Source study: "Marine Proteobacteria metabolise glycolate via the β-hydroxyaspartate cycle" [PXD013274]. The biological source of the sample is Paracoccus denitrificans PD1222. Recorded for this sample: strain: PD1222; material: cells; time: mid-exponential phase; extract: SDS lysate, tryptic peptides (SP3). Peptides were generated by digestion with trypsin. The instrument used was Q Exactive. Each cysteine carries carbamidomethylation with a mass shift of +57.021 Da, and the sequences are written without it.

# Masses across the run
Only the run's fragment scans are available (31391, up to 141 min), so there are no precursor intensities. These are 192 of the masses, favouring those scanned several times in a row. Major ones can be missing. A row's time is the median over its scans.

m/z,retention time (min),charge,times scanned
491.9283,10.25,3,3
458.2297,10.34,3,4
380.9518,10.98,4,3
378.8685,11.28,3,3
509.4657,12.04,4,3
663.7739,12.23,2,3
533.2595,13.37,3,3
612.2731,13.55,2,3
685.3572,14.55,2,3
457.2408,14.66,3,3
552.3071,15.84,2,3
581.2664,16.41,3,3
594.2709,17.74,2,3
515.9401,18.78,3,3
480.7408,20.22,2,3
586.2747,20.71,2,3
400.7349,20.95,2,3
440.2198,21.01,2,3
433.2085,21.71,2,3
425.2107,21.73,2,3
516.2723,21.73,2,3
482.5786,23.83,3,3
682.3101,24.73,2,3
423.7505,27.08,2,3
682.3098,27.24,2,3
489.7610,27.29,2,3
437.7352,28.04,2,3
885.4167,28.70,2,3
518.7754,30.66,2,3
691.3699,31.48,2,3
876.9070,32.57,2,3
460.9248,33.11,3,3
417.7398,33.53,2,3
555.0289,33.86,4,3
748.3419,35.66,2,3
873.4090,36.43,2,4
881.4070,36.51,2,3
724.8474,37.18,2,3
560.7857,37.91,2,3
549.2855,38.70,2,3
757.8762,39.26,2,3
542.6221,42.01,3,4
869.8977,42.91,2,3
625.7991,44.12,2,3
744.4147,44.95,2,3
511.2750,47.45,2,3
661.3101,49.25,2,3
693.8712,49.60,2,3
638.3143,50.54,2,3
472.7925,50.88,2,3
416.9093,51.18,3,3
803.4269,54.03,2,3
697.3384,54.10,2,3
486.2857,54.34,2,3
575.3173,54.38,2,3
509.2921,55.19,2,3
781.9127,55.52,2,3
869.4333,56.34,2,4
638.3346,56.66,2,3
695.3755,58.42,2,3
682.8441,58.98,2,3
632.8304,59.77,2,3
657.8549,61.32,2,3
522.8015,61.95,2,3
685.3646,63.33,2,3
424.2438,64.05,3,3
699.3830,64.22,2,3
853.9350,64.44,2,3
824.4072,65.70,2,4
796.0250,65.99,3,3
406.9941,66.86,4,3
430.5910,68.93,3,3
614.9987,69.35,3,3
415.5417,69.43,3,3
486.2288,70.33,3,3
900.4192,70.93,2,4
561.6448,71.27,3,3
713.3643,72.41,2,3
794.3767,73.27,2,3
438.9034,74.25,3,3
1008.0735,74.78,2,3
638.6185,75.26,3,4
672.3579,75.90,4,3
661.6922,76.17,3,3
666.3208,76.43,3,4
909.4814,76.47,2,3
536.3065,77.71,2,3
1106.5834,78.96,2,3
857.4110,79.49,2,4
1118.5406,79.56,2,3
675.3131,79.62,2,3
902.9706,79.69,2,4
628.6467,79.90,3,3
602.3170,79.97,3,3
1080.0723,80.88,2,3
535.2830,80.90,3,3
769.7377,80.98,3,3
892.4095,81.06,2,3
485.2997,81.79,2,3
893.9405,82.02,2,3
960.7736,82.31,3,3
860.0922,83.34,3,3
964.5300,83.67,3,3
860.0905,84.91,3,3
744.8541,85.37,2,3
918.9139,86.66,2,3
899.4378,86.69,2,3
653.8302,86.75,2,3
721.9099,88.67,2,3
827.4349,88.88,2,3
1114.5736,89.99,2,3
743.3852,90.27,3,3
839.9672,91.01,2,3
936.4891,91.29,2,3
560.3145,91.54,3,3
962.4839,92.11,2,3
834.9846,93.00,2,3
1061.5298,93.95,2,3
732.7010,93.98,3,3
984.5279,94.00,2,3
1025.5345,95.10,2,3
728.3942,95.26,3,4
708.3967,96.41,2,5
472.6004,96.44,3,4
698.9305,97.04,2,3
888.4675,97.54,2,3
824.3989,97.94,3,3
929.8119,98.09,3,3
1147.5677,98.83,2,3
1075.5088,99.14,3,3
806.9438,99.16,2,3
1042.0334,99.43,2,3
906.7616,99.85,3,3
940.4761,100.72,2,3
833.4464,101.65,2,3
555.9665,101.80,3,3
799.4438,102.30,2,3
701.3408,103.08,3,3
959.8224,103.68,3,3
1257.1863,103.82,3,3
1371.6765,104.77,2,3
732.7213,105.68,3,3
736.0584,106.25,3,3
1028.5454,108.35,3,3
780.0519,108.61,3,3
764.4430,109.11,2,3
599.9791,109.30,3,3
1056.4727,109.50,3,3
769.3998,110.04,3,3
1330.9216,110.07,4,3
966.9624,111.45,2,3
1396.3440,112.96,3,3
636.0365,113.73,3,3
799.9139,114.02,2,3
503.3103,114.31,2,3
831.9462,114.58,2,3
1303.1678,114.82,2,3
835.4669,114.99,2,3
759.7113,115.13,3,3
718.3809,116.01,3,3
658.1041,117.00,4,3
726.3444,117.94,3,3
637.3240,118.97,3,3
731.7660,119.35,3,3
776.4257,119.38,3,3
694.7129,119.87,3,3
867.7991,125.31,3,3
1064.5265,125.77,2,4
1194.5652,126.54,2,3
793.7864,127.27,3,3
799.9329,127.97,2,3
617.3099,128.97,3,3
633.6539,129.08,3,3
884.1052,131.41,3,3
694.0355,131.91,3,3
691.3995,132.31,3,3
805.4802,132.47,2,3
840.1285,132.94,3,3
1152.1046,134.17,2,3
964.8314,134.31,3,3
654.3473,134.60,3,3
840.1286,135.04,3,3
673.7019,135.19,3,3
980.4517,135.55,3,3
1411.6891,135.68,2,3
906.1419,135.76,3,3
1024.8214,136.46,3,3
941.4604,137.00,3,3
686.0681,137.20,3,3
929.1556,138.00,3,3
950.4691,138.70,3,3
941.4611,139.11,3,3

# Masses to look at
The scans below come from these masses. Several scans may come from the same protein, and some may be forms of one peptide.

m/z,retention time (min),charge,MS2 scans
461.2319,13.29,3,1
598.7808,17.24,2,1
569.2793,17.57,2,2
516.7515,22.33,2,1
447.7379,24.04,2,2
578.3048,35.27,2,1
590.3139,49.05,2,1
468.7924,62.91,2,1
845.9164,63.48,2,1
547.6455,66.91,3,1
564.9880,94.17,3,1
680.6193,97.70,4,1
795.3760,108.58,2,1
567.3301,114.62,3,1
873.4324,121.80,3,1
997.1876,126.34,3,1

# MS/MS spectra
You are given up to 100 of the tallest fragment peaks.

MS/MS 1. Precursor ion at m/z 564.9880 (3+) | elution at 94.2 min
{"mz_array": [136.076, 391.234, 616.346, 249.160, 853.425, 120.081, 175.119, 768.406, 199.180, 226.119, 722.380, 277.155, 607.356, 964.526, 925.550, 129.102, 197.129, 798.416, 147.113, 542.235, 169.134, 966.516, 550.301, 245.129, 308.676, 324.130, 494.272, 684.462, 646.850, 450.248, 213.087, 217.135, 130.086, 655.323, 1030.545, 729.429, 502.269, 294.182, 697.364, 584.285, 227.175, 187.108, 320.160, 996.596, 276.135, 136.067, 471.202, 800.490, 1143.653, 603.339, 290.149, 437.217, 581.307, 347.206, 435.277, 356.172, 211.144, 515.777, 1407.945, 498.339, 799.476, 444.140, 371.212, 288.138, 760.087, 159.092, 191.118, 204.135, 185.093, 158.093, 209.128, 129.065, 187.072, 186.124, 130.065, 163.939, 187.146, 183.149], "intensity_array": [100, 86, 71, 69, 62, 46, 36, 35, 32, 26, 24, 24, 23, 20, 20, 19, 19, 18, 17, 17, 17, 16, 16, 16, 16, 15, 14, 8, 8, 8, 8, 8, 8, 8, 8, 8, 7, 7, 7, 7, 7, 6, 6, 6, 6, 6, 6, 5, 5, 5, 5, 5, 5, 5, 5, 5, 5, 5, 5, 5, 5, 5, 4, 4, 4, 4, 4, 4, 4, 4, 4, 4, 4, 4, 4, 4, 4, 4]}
Putative peptide: ILDAHFAPVLPQPFK, probability 0.99
Source protein: Phosphonate metabolism protein (Pden_4775, A1BBE2)
Fragment assignments: y1 = 147.113; y2 = 294.182; y3 = 391.234; y5 = 616.346; y5^2 = 308.676; y6 = 729.429; y8 = 925.550; y9 = 996.596; y10 = 1143.653; b2 = 227.175; b5 = 550.301; b6 = 697.364; b7 = 768.406; b9 = 964.526; y1-18 = 129.102; y1-17 = 130.086; y2-17 = 277.155; y4-17 = 502.269; a2 = 199.180; DAH internal = 324.130; AHF internal = 356.172; LDAH internal = 437.217; DAHF internal = 471.202; immonium F = 120.081

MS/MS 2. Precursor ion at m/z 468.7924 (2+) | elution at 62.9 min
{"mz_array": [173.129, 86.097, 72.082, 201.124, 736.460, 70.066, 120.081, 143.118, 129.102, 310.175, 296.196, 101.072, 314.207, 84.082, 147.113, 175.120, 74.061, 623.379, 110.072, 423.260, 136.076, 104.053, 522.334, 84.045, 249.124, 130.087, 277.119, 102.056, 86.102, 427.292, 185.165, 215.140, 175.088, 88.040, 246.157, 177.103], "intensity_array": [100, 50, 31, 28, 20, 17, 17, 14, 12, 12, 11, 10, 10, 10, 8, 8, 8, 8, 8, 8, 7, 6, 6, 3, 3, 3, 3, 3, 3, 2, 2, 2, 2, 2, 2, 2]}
Putative peptide: TVLTVLYK, probability 0.99
Source protein: Sugar transferase (Pden_0533, A1AZF1)
Fragment assignments: y1 = 147.113; y2 = 310.175; y3 = 423.260; y4 = 522.334; y5 = 623.379; y6 = 736.460; b2 = 201.124; b3 = 314.207; y1-18 = 129.102; y1-17 = 130.087; b3-18 = 296.196; a1 = 74.061; a2 = 173.129; LT internal = 215.140; LTVL internal = 427.292; immonium V = 72.082; immonium K-17 = 84.082; immonium L/I = 86.097; immonium Y = 136.076

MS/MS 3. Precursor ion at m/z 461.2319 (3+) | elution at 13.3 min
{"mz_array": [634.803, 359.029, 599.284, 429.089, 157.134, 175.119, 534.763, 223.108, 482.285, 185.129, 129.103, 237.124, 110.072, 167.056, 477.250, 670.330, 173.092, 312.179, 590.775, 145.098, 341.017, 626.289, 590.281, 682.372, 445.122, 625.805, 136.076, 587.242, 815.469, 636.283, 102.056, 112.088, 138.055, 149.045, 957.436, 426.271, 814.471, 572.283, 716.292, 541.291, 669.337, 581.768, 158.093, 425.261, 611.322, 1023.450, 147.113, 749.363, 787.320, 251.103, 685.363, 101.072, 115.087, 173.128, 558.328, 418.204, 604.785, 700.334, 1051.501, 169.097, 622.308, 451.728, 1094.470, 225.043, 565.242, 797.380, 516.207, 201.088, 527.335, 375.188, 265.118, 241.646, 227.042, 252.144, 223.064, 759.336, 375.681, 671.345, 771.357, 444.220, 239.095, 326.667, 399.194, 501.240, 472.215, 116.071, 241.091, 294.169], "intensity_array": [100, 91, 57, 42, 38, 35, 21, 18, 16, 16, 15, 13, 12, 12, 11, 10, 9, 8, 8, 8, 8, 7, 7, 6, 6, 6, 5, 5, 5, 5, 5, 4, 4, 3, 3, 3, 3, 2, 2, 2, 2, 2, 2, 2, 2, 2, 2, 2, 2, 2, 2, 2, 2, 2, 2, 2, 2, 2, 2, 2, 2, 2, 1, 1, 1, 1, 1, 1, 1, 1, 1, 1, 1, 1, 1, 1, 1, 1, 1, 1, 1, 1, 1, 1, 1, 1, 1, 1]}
Putative peptide: LAEDRDAEGLHR, probability 0.99
Source protein: Phosphonate metabolism protein (Pden_4775, A1BBE2)
Fragment assignments: y1 = 175.119; y2 = 312.179; y3 = 425.261; y4 = 482.285; y4^2 = 241.646; y5 = 611.322; y6 = 682.372; y7 = 797.380; y7^2 = 399.194; y8^2 = 477.250; y9^2 = 534.763; y10^2 = 599.284; y11^2 = 634.803; b2 = 185.129; b6 = 700.334; b7 = 771.357; b9 = 957.436; y1-17 = 158.093; y2-18 = 294.169; y9-17 = 1051.501; y10-18^2 = 590.281; y10-17^2 = 590.775; y11-18^2 = 625.805; y11-17^2 = 626.289; a2 = 157.134; AE-28 internal = 173.092; AE internal = 201.088; AEDR internal = 472.215; EDRD internal = 516.207; immonium E = 102.056; immonium H = 110.072; immonium R-17 = 112.088

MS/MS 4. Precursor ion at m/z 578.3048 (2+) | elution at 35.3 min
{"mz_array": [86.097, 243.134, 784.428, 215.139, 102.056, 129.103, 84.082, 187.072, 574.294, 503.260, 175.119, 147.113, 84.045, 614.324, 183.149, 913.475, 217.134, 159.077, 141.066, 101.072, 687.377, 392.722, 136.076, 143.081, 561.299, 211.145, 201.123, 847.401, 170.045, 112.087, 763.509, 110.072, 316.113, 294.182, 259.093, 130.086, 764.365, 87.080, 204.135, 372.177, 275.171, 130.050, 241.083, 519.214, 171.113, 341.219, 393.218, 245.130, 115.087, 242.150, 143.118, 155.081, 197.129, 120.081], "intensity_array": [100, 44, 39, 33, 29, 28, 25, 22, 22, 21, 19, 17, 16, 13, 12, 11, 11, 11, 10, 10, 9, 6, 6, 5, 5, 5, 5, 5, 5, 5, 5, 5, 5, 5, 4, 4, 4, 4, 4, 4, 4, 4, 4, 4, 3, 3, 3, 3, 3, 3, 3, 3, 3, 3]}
Putative peptide: LEEPLAGEAAR, probability 0.99
Source protein: Phosphonate metabolism protein (Pden_4775, A1BBE2)
Fragment assignments: y1 = 175.119; y5 = 503.260; y6 = 574.294; y7 = 687.377; y8 = 784.428; y8^2 = 392.722; y9 = 913.475; b2 = 243.134; b3 = 372.177; a2 = 215.139; AA-28 internal = 115.087; AA internal = 143.081; GE-28 internal = 159.077; PL-28 internal = 183.149; GE internal = 187.072; PL internal = 211.145; EE-18 internal = 241.083; LAG internal = 242.150; EE internal = 259.093; immonium E-18 = 84.045; immonium L/I = 86.097; immonium E = 102.056; immonium R-17 = 112.087

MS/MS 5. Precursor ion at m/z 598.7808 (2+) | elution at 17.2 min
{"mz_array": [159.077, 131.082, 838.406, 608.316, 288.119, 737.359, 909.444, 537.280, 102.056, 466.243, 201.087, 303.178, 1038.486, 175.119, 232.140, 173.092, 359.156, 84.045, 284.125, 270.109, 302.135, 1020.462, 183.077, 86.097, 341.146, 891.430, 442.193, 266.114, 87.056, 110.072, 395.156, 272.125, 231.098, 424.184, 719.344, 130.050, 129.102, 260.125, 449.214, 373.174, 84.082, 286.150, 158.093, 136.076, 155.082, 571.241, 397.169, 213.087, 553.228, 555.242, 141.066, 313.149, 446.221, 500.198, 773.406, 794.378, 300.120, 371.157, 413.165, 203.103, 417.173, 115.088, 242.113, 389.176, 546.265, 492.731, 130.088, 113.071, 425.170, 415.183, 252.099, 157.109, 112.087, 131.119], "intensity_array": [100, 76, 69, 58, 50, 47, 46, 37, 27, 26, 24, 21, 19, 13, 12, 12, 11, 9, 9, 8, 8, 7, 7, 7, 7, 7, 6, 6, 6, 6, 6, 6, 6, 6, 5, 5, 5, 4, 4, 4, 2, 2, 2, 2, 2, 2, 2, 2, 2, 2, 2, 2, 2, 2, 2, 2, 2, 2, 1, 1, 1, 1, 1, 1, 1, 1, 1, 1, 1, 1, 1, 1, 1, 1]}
Putative peptide: SAEATEAAYAGR, probability 0.99
Source protein: Sugar transferase (Pden_0533, A1AZF1)
Fragment assignments: y1 = 175.119; y2 = 232.140; y3 = 303.178; y4 = 466.243; y5 = 537.280; y6 = 608.316; y7 = 737.359; y8 = 838.406; y9 = 909.444; y10 = 1038.486; b2 = 159.077; b3 = 288.119; b4 = 359.156; y1-18 = 157.109; y1-17 = 158.093; y3-17 = 286.150; y4-17 = 449.214; y7-18 = 719.344; y9-18 = 891.430; y9-18^2 = 446.221; y11-18^2 = 546.265; b2-18 = 141.066; b3-18 = 270.109; b4-18 = 341.146; b5-18 = 442.193; b6-18 = 571.241; a2 = 131.082; a3 = 260.125; AT-18 internal = 155.082; AT internal = 173.092; AE-18 internal = 183.077; AE internal = 201.087; TE-28 internal = 203.103; TE-18 internal = 213.087; TE internal = 231.098; AEA internal = 272.125; EAT-18 internal = 284.125; EAT internal = 302.135; AEAT internal = 373.174; immonium E-18 = 84.045; immonium E = 102.056; immonium R-17 = 112.087; immonium Y = 136.076

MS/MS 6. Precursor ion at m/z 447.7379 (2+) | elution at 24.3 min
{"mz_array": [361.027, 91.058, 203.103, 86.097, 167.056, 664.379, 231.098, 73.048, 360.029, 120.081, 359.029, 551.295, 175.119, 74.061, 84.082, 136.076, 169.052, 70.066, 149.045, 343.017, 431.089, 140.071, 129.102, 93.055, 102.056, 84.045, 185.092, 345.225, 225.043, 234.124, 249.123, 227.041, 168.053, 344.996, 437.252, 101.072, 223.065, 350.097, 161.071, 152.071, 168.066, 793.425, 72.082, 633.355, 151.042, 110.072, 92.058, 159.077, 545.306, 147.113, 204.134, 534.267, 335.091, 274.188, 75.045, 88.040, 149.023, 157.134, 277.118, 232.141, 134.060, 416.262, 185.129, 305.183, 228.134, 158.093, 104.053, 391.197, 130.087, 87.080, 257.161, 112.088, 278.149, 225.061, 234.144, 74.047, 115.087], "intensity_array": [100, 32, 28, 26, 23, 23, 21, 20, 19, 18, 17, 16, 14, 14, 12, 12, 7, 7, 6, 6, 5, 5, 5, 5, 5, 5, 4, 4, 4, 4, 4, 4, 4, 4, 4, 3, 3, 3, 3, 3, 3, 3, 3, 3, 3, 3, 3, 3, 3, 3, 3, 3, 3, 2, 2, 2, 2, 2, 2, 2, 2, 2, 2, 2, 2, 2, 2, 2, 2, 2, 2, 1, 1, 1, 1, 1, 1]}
Putative peptide: TEINYVR, probability 0.99
Source protein: Uncharacterized protein (Pden_4302, A1BA22)
Fragment assignments: y1 = 175.119; y2 = 274.188; y3 = 437.252; y4 = 551.295; y5 = 664.379; y6 = 793.425; b2 = 231.098; y1-17 = 158.093; y2-17 = 257.161; y4-17 = 534.267; a1 = 74.061; a2 = 203.103; INY internal = 391.197; immonium V = 72.082; immonium E-18 = 84.045; immonium L/I = 86.097; immonium E = 102.056; immonium R-17 = 112.088; immonium Y = 136.076

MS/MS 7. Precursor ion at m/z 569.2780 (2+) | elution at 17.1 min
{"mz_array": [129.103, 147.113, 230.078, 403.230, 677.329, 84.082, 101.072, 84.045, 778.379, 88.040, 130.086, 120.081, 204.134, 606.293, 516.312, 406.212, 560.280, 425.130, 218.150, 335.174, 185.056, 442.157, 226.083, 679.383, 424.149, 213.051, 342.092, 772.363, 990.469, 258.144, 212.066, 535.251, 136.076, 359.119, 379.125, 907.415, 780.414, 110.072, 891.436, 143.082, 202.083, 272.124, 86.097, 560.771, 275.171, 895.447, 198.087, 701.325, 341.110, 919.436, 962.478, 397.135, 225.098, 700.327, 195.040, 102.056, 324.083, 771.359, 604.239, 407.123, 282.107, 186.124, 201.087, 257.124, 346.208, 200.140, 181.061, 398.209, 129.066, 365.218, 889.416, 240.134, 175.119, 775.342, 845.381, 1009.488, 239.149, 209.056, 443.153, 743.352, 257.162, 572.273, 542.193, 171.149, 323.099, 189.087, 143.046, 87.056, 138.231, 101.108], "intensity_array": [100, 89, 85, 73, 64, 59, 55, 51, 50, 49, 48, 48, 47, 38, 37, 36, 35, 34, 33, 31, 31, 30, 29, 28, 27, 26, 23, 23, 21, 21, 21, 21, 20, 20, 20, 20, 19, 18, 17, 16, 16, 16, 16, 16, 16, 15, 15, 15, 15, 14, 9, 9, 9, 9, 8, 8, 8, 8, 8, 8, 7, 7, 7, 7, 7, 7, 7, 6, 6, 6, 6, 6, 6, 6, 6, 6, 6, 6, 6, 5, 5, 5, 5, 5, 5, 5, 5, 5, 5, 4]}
Putative peptide: QNDTYIGAQK, probability 0.99
Source protein: Uncharacterized protein (Pden_4302, A1BA22)
Fragment assignments: y1 = 147.113; y2 = 275.171; y3 = 346.208; y4 = 403.230; y5 = 516.312; y6 = 679.383; y7 = 780.414; y8 = 895.447; y9 = 1009.488; y1-18 = 129.103; y1-17 = 130.086; y2-18 = 257.162; y2-17 = 258.144; b2-18 = 225.098; b2-17 = 226.083; b3-17 = 341.110; b4-17 = 442.157; b5-18 = 604.239; b8-18 = 845.381; a1 = 101.072; prec-18^2 = 560.280; prec-17^2 = 560.771; GAQ internal = 257.124; immonium Q-17 = 84.045; immonium K-17 = 84.082; immonium L/I = 86.097; immonium N = 87.056; immonium D = 88.040; immonium K = 101.108; immonium Y = 136.076
Probably co-isolated: DNETAAEAMGK, 2+, precursor 568.75. Ions: y2 = 204.134; b2 = 230.078; y3 = 335.174; b3 = 359.119; y4 = 406.212; y5 = 535.251; y6 = 606.293; y7 = 677.329; y8 = 778.379; y9 = 907.415

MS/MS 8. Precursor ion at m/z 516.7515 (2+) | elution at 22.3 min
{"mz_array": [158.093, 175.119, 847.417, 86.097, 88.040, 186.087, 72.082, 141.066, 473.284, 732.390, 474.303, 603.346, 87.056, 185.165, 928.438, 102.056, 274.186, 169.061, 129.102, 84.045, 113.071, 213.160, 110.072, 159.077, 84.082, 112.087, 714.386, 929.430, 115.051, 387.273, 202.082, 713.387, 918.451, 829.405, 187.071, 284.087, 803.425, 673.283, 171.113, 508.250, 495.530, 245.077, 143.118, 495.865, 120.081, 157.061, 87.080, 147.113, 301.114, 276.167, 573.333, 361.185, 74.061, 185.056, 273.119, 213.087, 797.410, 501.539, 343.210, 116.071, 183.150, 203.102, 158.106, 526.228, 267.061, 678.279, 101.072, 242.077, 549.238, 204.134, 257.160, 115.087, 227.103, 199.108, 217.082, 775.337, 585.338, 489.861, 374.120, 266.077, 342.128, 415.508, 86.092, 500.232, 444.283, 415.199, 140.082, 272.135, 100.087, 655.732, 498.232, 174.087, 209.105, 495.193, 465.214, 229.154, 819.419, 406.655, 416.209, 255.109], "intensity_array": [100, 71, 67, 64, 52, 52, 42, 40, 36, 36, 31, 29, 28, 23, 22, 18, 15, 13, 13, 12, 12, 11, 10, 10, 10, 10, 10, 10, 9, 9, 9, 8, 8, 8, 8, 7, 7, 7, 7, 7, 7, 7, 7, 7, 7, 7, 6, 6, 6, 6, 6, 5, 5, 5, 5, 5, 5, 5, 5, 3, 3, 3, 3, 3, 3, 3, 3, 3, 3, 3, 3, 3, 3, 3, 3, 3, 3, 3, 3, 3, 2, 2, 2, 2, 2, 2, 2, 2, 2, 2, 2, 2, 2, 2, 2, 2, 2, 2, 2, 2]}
Putative peptide: NADEESLVR, probability 0.99
Source protein: Co-chaperone DjlA N-terminal domain-containing protein (Pden_3707, A1B8D0)
Fragment assignments: y1 = 175.119; y2 = 274.186; y3 = 387.273; y4 = 474.303; y5 = 603.346; y6 = 732.390; y7 = 847.417; y8 = 918.451; b2 = 186.087; b3 = 301.114; y2-17 = 257.160; y5-18 = 585.338; y6-18 = 714.386; y7-18 = 829.405; b2-17 = 169.061; b3-17 = 284.087; a1 = 87.056; a2 = 158.093; a3 = 273.119; AD-28 internal = 159.077; LV-28 internal = 185.165; AD internal = 187.071; LV internal = 213.160; ES internal = 217.082; DE internal = 245.077; DEE internal = 374.120; immonium V = 72.082; immonium E-18 = 84.045; immonium L/I = 86.097; immonium D = 88.040; immonium E = 102.056; immonium R-17 = 112.087

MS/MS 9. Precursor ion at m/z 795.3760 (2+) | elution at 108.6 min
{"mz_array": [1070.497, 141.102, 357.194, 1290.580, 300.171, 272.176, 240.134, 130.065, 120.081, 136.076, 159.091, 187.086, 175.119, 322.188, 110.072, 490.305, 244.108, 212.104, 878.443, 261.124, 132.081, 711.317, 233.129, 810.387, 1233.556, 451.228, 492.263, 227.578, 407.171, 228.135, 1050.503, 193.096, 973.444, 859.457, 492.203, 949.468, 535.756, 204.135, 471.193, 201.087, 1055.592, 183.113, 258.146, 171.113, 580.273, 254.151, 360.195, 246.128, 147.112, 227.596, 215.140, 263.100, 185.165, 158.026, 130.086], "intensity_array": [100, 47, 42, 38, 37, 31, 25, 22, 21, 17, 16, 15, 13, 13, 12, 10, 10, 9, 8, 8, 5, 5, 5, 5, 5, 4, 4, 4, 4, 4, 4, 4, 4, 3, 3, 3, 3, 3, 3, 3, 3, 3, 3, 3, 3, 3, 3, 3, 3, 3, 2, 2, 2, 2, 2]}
Putative peptide: LWGYPYVMEEFR, probability 0.99
Source protein: Phosphonate metabolism protein (Pden_4775, A1BBE2)
Fragment assignments: y1 = 175.119; y2 = 322.188; y3 = 451.228; y4 = 580.273; y5 = 711.317; y6 = 810.387; y7 = 973.444; y8 = 1070.497; y8^2 = 535.756; y9 = 1233.556; y10 = 1290.580; b2 = 300.171; b3 = 357.194; a2 = 272.176; YP-28 internal = 233.129; WG internal = 244.108; YP internal = 261.124; PYV internal = 360.195; WGY internal = 407.171; immonium F = 120.081; immonium Y = 136.076; immonium W = 159.091

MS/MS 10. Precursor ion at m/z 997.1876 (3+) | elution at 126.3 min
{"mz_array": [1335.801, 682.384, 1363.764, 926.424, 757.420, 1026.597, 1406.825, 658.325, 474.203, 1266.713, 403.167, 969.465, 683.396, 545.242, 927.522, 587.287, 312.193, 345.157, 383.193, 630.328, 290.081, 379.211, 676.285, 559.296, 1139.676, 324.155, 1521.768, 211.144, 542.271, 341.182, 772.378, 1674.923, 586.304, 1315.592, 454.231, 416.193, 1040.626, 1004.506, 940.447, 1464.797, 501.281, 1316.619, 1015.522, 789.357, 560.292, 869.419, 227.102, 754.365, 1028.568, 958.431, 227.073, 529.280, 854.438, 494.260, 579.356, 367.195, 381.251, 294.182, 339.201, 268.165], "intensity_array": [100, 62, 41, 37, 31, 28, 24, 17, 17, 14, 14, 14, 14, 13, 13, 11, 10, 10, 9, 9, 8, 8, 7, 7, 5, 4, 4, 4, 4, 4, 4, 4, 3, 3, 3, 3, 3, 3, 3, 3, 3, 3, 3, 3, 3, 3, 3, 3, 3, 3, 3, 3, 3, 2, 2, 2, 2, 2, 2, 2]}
Putative peptide: ASAWLGWDAATGQPLTPPELGLPAAEITR, probability 0.90
Source protein: Phosphonate metabolism protein (Pden_4775, A1BBE2)
Fragment assignments: y7 = 757.420; y7^2 = 379.211; y9 = 927.522; y10 = 1040.626; y12 = 1266.713; y13 = 1363.764; y13^2 = 682.384; y14 = 1464.797; y16 = 1674.923; b4 = 416.193; b5 = 529.280; b6 = 586.304; b7 = 772.378; b9 = 958.431; b13 = 1315.592; b7-18 = 754.365; b9-18 = 940.447; a5 = 501.281; GLP internal = 268.165; PLT-18 internal = 294.182; PLT internal = 312.193; PPE internal = 324.155; QPL internal = 339.201; LGLP internal = 381.251; PPELG internal = 494.260
Probably co-isolated: ALCELAPVIPVLVVGDATR, 2+, precursor 997.06. Ions: b3 = 345.157; b4 = 474.203; b5 = 587.287; b6 = 658.325; b8 = 854.438; y10 = 1026.597; y11 = 1139.676; y13 = 1335.801

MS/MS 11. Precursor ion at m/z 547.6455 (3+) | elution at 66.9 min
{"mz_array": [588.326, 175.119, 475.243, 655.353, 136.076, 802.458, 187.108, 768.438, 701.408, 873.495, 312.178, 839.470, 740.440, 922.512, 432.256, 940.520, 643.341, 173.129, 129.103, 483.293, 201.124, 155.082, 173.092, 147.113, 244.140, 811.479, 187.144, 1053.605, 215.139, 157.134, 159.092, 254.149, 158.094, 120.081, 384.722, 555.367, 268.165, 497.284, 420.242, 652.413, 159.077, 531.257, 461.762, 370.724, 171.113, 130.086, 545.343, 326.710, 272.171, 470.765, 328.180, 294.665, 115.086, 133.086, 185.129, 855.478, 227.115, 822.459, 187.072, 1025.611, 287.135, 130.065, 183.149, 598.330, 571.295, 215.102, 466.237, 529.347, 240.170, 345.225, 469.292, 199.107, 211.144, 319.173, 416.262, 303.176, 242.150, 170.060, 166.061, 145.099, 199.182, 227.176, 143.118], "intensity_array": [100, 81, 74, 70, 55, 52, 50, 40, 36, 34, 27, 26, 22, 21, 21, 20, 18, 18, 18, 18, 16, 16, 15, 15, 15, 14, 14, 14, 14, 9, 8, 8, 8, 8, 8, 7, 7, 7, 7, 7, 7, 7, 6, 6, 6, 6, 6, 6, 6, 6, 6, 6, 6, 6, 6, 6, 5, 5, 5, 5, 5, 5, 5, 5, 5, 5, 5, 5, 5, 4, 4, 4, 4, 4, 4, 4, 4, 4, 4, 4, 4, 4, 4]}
Putative peptide: SRPGVTGLATLIYHR, probability 0.99
Source protein: Sugar transferase (Pden_0533, A1AZF1)
Fragment assignments: y1 = 175.119; y2 = 312.178; y3 = 475.243; y4 = 588.326; y4^2 = 294.665; y5 = 701.408; y6 = 802.458; y7 = 873.495; b2 = 244.140; b5 = 497.284; b6 = 598.330; b7 = 655.353; b7^2 = 328.180; b8 = 768.438; b8^2 = 384.722; b9 = 839.470; b9^2 = 420.242; b10 = 940.520; b10^2 = 470.765; b11 = 1053.605; y1-17 = 158.094; y4-17 = 571.295; y7-18 = 855.478; b2-17 = 227.115; b7-18^2 = 319.173; b10-18 = 922.512; b10-18^2 = 461.762; a5 = 469.292; a8 = 740.440; a9 = 811.479; a11 = 1025.611; GL-28 internal = 143.118; AT-28 internal = 145.099; PG internal = 155.082; LA-28 internal = 157.134; TG internal = 159.077; GL internal = 171.113; AT internal = 173.092; VT-28 internal = 173.129; LA internal = 185.129; TL-28 internal = 187.144; LI-28 internal = 199.182; VT internal = 201.124; TL internal = 215.139; LI internal = 227.176; GLA internal = 242.150; PGV internal = 254.149; immonium Y = 136.076

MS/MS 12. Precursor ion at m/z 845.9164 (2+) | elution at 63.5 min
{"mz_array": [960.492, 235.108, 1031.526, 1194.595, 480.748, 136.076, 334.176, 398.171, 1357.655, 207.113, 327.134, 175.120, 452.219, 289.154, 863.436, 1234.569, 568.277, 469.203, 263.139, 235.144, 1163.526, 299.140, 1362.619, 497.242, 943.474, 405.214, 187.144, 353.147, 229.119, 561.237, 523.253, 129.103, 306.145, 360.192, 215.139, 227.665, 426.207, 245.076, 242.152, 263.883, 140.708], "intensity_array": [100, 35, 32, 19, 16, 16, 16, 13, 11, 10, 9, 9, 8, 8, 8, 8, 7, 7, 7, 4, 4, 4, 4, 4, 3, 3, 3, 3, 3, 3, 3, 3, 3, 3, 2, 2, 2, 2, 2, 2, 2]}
Putative peptide: YAVYYAPPQGTFASR, probability 0.99
Source protein: Phosphonate metabolism protein (Pden_4775, A1BBE2)
Fragment assignments: y1 = 175.120; y8 = 863.436; y9 = 960.492; y9^2 = 480.748; y10 = 1031.526; y11 = 1194.595; y12 = 1357.655; b2 = 235.108; b3 = 334.176; b4 = 497.242; a2 = 207.113; VY-28 internal = 235.144; VY internal = 263.139; YY-28 internal = 299.140; GTF internal = 306.145; YY internal = 327.134; YYA internal = 398.171; immonium Y = 136.076

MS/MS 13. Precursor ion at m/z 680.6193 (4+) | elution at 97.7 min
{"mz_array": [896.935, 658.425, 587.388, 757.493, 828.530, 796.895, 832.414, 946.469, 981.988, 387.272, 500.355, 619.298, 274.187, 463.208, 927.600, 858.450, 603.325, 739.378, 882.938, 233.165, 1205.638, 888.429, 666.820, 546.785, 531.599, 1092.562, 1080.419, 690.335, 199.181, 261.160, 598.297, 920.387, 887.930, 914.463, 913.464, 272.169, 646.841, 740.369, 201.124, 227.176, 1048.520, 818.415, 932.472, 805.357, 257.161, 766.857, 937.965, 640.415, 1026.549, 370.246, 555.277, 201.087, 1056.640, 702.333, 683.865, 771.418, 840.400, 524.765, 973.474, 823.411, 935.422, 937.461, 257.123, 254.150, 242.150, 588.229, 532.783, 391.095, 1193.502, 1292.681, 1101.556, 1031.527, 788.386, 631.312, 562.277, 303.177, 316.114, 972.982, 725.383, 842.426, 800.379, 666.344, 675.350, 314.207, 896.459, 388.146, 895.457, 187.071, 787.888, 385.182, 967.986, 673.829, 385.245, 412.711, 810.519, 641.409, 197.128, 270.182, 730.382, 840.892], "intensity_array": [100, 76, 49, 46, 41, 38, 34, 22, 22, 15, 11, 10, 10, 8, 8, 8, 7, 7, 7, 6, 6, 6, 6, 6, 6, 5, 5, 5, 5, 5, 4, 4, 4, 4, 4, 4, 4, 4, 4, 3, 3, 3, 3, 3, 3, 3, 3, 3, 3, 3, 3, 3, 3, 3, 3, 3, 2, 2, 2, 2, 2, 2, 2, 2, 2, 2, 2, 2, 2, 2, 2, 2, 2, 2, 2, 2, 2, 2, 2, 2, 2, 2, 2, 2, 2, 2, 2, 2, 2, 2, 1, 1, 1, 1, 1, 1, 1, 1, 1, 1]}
Putative peptide: LFADRPASPHLSGQDAEVAVASLLVR, probability 0.99
Source protein: Co-chaperone DjlA N-terminal domain-containing protein (Pden_3707, A1B8D0)
Fragment assignments: y2 = 274.187; y3 = 387.272; y4 = 500.355; y5 = 587.388; y6 = 658.425; y7 = 757.493; y8 = 828.530; y9 = 927.600; y10 = 1056.640; b2 = 261.160; b5 = 603.325; b7 = 771.418; b8 = 858.450; b10 = 1092.562; b10^2 = 546.785; b11 = 1205.638; b12 = 1292.681; b12^2 = 646.841; b13^2 = 675.350; b14^2 = 739.378; b15^2 = 796.895; b15^3 = 531.599; b16^2 = 832.414; b16^3 = 555.277; b17^2 = 896.935; b17^3 = 598.297; b18^2 = 946.469; b18^3 = 631.312; b19^2 = 981.988; b20^2 = 1031.527; y2-17 = 257.161; y3-17 = 370.246; y6-18 = 640.415; y8-18 = 810.519; b13-18^2 = 666.344; b14-18^2 = 730.382; b15-18^2 = 787.888; b15-17^2 = 788.386; b16-18^2 = 823.411; b17-18^2 = 887.930; b17-17^2 = 888.429; b18-18^2 = 937.461; b18-17^2 = 937.965; b19-18^2 = 972.982; b19-17^2 = 973.474; b22-18^2 = 1101.556; a2 = 233.165; AD internal = 187.071; AE internal = 201.087; LS internal = 201.124; AVA internal = 242.150; VAV internal = 270.182; SLL internal = 314.207; DAE internal = 316.114; ASLL internal = 385.245; SGQD internal = 388.146
Probably co-isolated: IIDGDVATGALIGAAGGALCDDAGVCQR, 4+, precursor 679.83. Ions: b2 = 227.176; y2 = 303.177; y3 = 463.208; y4 = 562.277; y5 = 619.298; y6 = 690.335; b9 = 842.426; b10 = 913.464; y8 = 920.387; b11 = 1026.549; y9 = 1080.419; y10 = 1193.502

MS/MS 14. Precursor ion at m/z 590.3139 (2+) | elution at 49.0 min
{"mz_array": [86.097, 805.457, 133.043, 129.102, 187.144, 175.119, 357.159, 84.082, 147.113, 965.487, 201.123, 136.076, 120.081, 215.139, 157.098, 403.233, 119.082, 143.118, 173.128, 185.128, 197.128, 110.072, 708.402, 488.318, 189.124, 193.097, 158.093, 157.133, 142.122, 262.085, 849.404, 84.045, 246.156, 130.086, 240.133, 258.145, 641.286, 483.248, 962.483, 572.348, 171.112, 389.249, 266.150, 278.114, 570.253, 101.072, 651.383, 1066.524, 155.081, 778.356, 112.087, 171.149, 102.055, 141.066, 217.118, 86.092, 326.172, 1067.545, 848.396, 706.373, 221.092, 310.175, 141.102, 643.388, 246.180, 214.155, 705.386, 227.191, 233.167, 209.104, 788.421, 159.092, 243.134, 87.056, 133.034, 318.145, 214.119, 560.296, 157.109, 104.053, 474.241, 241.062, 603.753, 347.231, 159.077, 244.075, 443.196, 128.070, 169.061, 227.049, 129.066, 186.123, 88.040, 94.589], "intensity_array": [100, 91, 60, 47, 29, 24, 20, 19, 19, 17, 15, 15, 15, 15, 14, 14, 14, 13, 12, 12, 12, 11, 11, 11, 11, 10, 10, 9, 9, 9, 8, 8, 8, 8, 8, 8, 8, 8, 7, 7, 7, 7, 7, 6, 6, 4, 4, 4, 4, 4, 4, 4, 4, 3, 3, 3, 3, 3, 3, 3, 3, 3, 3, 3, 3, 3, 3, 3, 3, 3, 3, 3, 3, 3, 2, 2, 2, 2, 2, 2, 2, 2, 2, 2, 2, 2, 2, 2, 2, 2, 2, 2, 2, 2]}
Putative peptide: ITCPGYVTLR, probability 0.99
Source protein: Uncharacterized protein (Pden_4302, A1BA22)
Fragment assignments: y1 = 175.119; y3 = 389.249; y4 = 488.318; y5 = 651.383; y6 = 708.402; y7 = 805.457; y7^2 = 403.233; y8 = 965.487; y8^2 = 483.248; y9 = 1066.524; b2 = 215.139; y1-18 = 157.109; y1-17 = 158.093; y7-17 = 788.421; y8-18^2 = 474.241; b2-18 = 197.128; b3-18 = 357.159; a2 = 187.144; PG internal = 155.081; VT-28 internal = 173.128; GY-28 internal = 193.097; VT internal = 201.123; GY internal = 221.092; TC-18 internal = 244.075; TC internal = 262.085; PGY internal = 318.145; immonium L/I = 86.097; immonium R-17 = 112.087; immonium C(cam) = 133.043; immonium Y = 136.076

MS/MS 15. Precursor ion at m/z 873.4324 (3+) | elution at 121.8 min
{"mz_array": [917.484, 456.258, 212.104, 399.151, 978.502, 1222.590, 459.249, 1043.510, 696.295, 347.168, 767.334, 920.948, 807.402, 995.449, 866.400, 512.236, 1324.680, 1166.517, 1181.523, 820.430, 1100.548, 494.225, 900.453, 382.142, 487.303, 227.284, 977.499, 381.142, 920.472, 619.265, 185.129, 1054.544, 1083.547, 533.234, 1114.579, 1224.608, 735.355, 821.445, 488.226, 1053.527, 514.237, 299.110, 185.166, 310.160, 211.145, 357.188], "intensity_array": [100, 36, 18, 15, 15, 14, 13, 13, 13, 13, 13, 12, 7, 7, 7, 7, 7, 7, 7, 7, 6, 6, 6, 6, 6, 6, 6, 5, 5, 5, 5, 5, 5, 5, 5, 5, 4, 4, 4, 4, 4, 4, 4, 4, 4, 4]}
Putative peptide: VDLQDRQDIVAALWEVAYADGDR, probability 0.90
Source protein: Co-chaperone DjlA N-terminal domain-containing protein (Pden_3707, A1B8D0)
Fragment assignments: y3 = 347.168; y5 = 533.234; y6 = 696.295; y7 = 767.334; y8 = 866.400; y9 = 995.449; y10 = 1181.523; b9 = 1083.547; b12 = 1324.680; b22^2 = 1222.590; b16-18^2 = 917.484; AL internal = 185.129

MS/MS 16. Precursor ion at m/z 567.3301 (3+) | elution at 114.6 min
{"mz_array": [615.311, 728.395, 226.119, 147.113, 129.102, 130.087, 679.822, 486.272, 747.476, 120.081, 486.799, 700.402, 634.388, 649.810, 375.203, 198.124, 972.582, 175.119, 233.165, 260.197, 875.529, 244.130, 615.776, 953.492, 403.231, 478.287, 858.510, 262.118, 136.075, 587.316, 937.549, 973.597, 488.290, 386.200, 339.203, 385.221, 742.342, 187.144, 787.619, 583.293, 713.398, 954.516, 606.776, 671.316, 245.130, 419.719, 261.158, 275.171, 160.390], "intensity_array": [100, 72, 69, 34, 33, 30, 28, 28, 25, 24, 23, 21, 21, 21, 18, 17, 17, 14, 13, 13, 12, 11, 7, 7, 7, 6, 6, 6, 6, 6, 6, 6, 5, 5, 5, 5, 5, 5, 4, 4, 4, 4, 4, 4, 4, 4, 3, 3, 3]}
Putative peptide: TRIDELPQLFNILK, probability 0.99
Source protein: Sugar transferase (Pden_0533, A1AZF1)
Fragment assignments: y1 = 147.113; y2 = 260.197; y3^2 = 187.144; y5 = 634.388; y6 = 747.476; y7 = 875.529; y8 = 972.582; y8^2 = 486.799; b4 = 486.272; b5 = 615.311; b6 = 728.395; b8 = 953.492; y1-18 = 129.102; y1-17 = 130.087; y7-17 = 858.510; y8-17^2 = 478.287; y12-17^2 = 713.398; a5 = 587.316; a6 = 700.402; PQ-28 internal = 198.124; PQ internal = 226.119; LF-28 internal = 233.165; LF internal = 261.158; FN internal = 262.118; LPQ internal = 339.203; LFN internal = 375.203; RID internal = 385.221; LFNI internal = 488.290; immonium F = 120.081

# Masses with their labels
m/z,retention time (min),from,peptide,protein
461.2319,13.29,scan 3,LAEDRDAEGLHR,Phosphonate metabolism protein (A1BBE2)
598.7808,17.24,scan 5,SAEATEAAYAGR,Sugar transferase (A1AZF1)
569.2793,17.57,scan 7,QNDTYIGAQK,Uncharacterized protein (A1BA22)
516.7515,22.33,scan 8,NADEESLVR,Co-chaperone DjlA N-terminal domain-containing protein (A1B8D0)
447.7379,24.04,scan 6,TEINYVR,Uncharacterized protein (A1BA22)
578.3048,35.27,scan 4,LEEPLAGEAAR,Phosphonate metabolism protein (A1BBE2)
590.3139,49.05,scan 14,ITCPGYVTLR,Uncharacterized protein (A1BA22)
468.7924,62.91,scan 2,TVLTVLYK,Sugar transferase (A1AZF1)
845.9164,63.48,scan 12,YAVYYAPPQGTFASR,Phosphonate metabolism protein (A1BBE2)
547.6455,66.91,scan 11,SRPGVTGLATLIYHR,Sugar transferase (A1AZF1)
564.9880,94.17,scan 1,ILDAHFAPVLPQPFK,Phosphonate metabolism protein (A1BBE2)
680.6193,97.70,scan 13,LFADRPASPHLSGQDAEVAVASLLVR,Co-chaperone DjlA N-terminal domain-containing protein (A1B8D0)
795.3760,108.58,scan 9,LWGYPYVMEEFR,Phosphonate metabolism protein (A1BBE2)
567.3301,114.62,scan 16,TRIDELPQLFNILK,Sugar transferase (A1AZF1)
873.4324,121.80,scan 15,VDLQDRQDIVAALWEVAYADGDR,Co-chaperone DjlA N-terminal domain-containing protein (A1B8D0)
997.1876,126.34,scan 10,ASAWLGWDAATGQPLTPPELGLPAAEITR,Phosphonate metabolism protein (A1BBE2)

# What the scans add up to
- Scans 1, 3, 4, 9, 10 and 12: 6 peptides of Phosphonate metabolism protein (Pden_4775, A1BBE2). These scans cover residues 7-50, 67-78, 156-167 and 176-201 of its 226 residues.
- Scans 2, 5, 11 and 16: 4 peptides of Sugar transferase (Pden_0533, A1AZF1). These scans cover residues 126-139, 168-182, 193-204 and 232-239 of its 249 residues.
- Scans 6, 7 and 14: 3 peptides of Uncharacterized protein (Pden_4302, A1BA22). These scans cover residues 60-66, 87-96 and 117-126 of its 222 residues.
- Scans 8, 13 and 15: 3 peptides of Co-chaperone DjlA N-terminal domain-containing protein (Pden_3707, A1B8D0). These scans cover residues 9-34 and 93-124 of its 153 residues.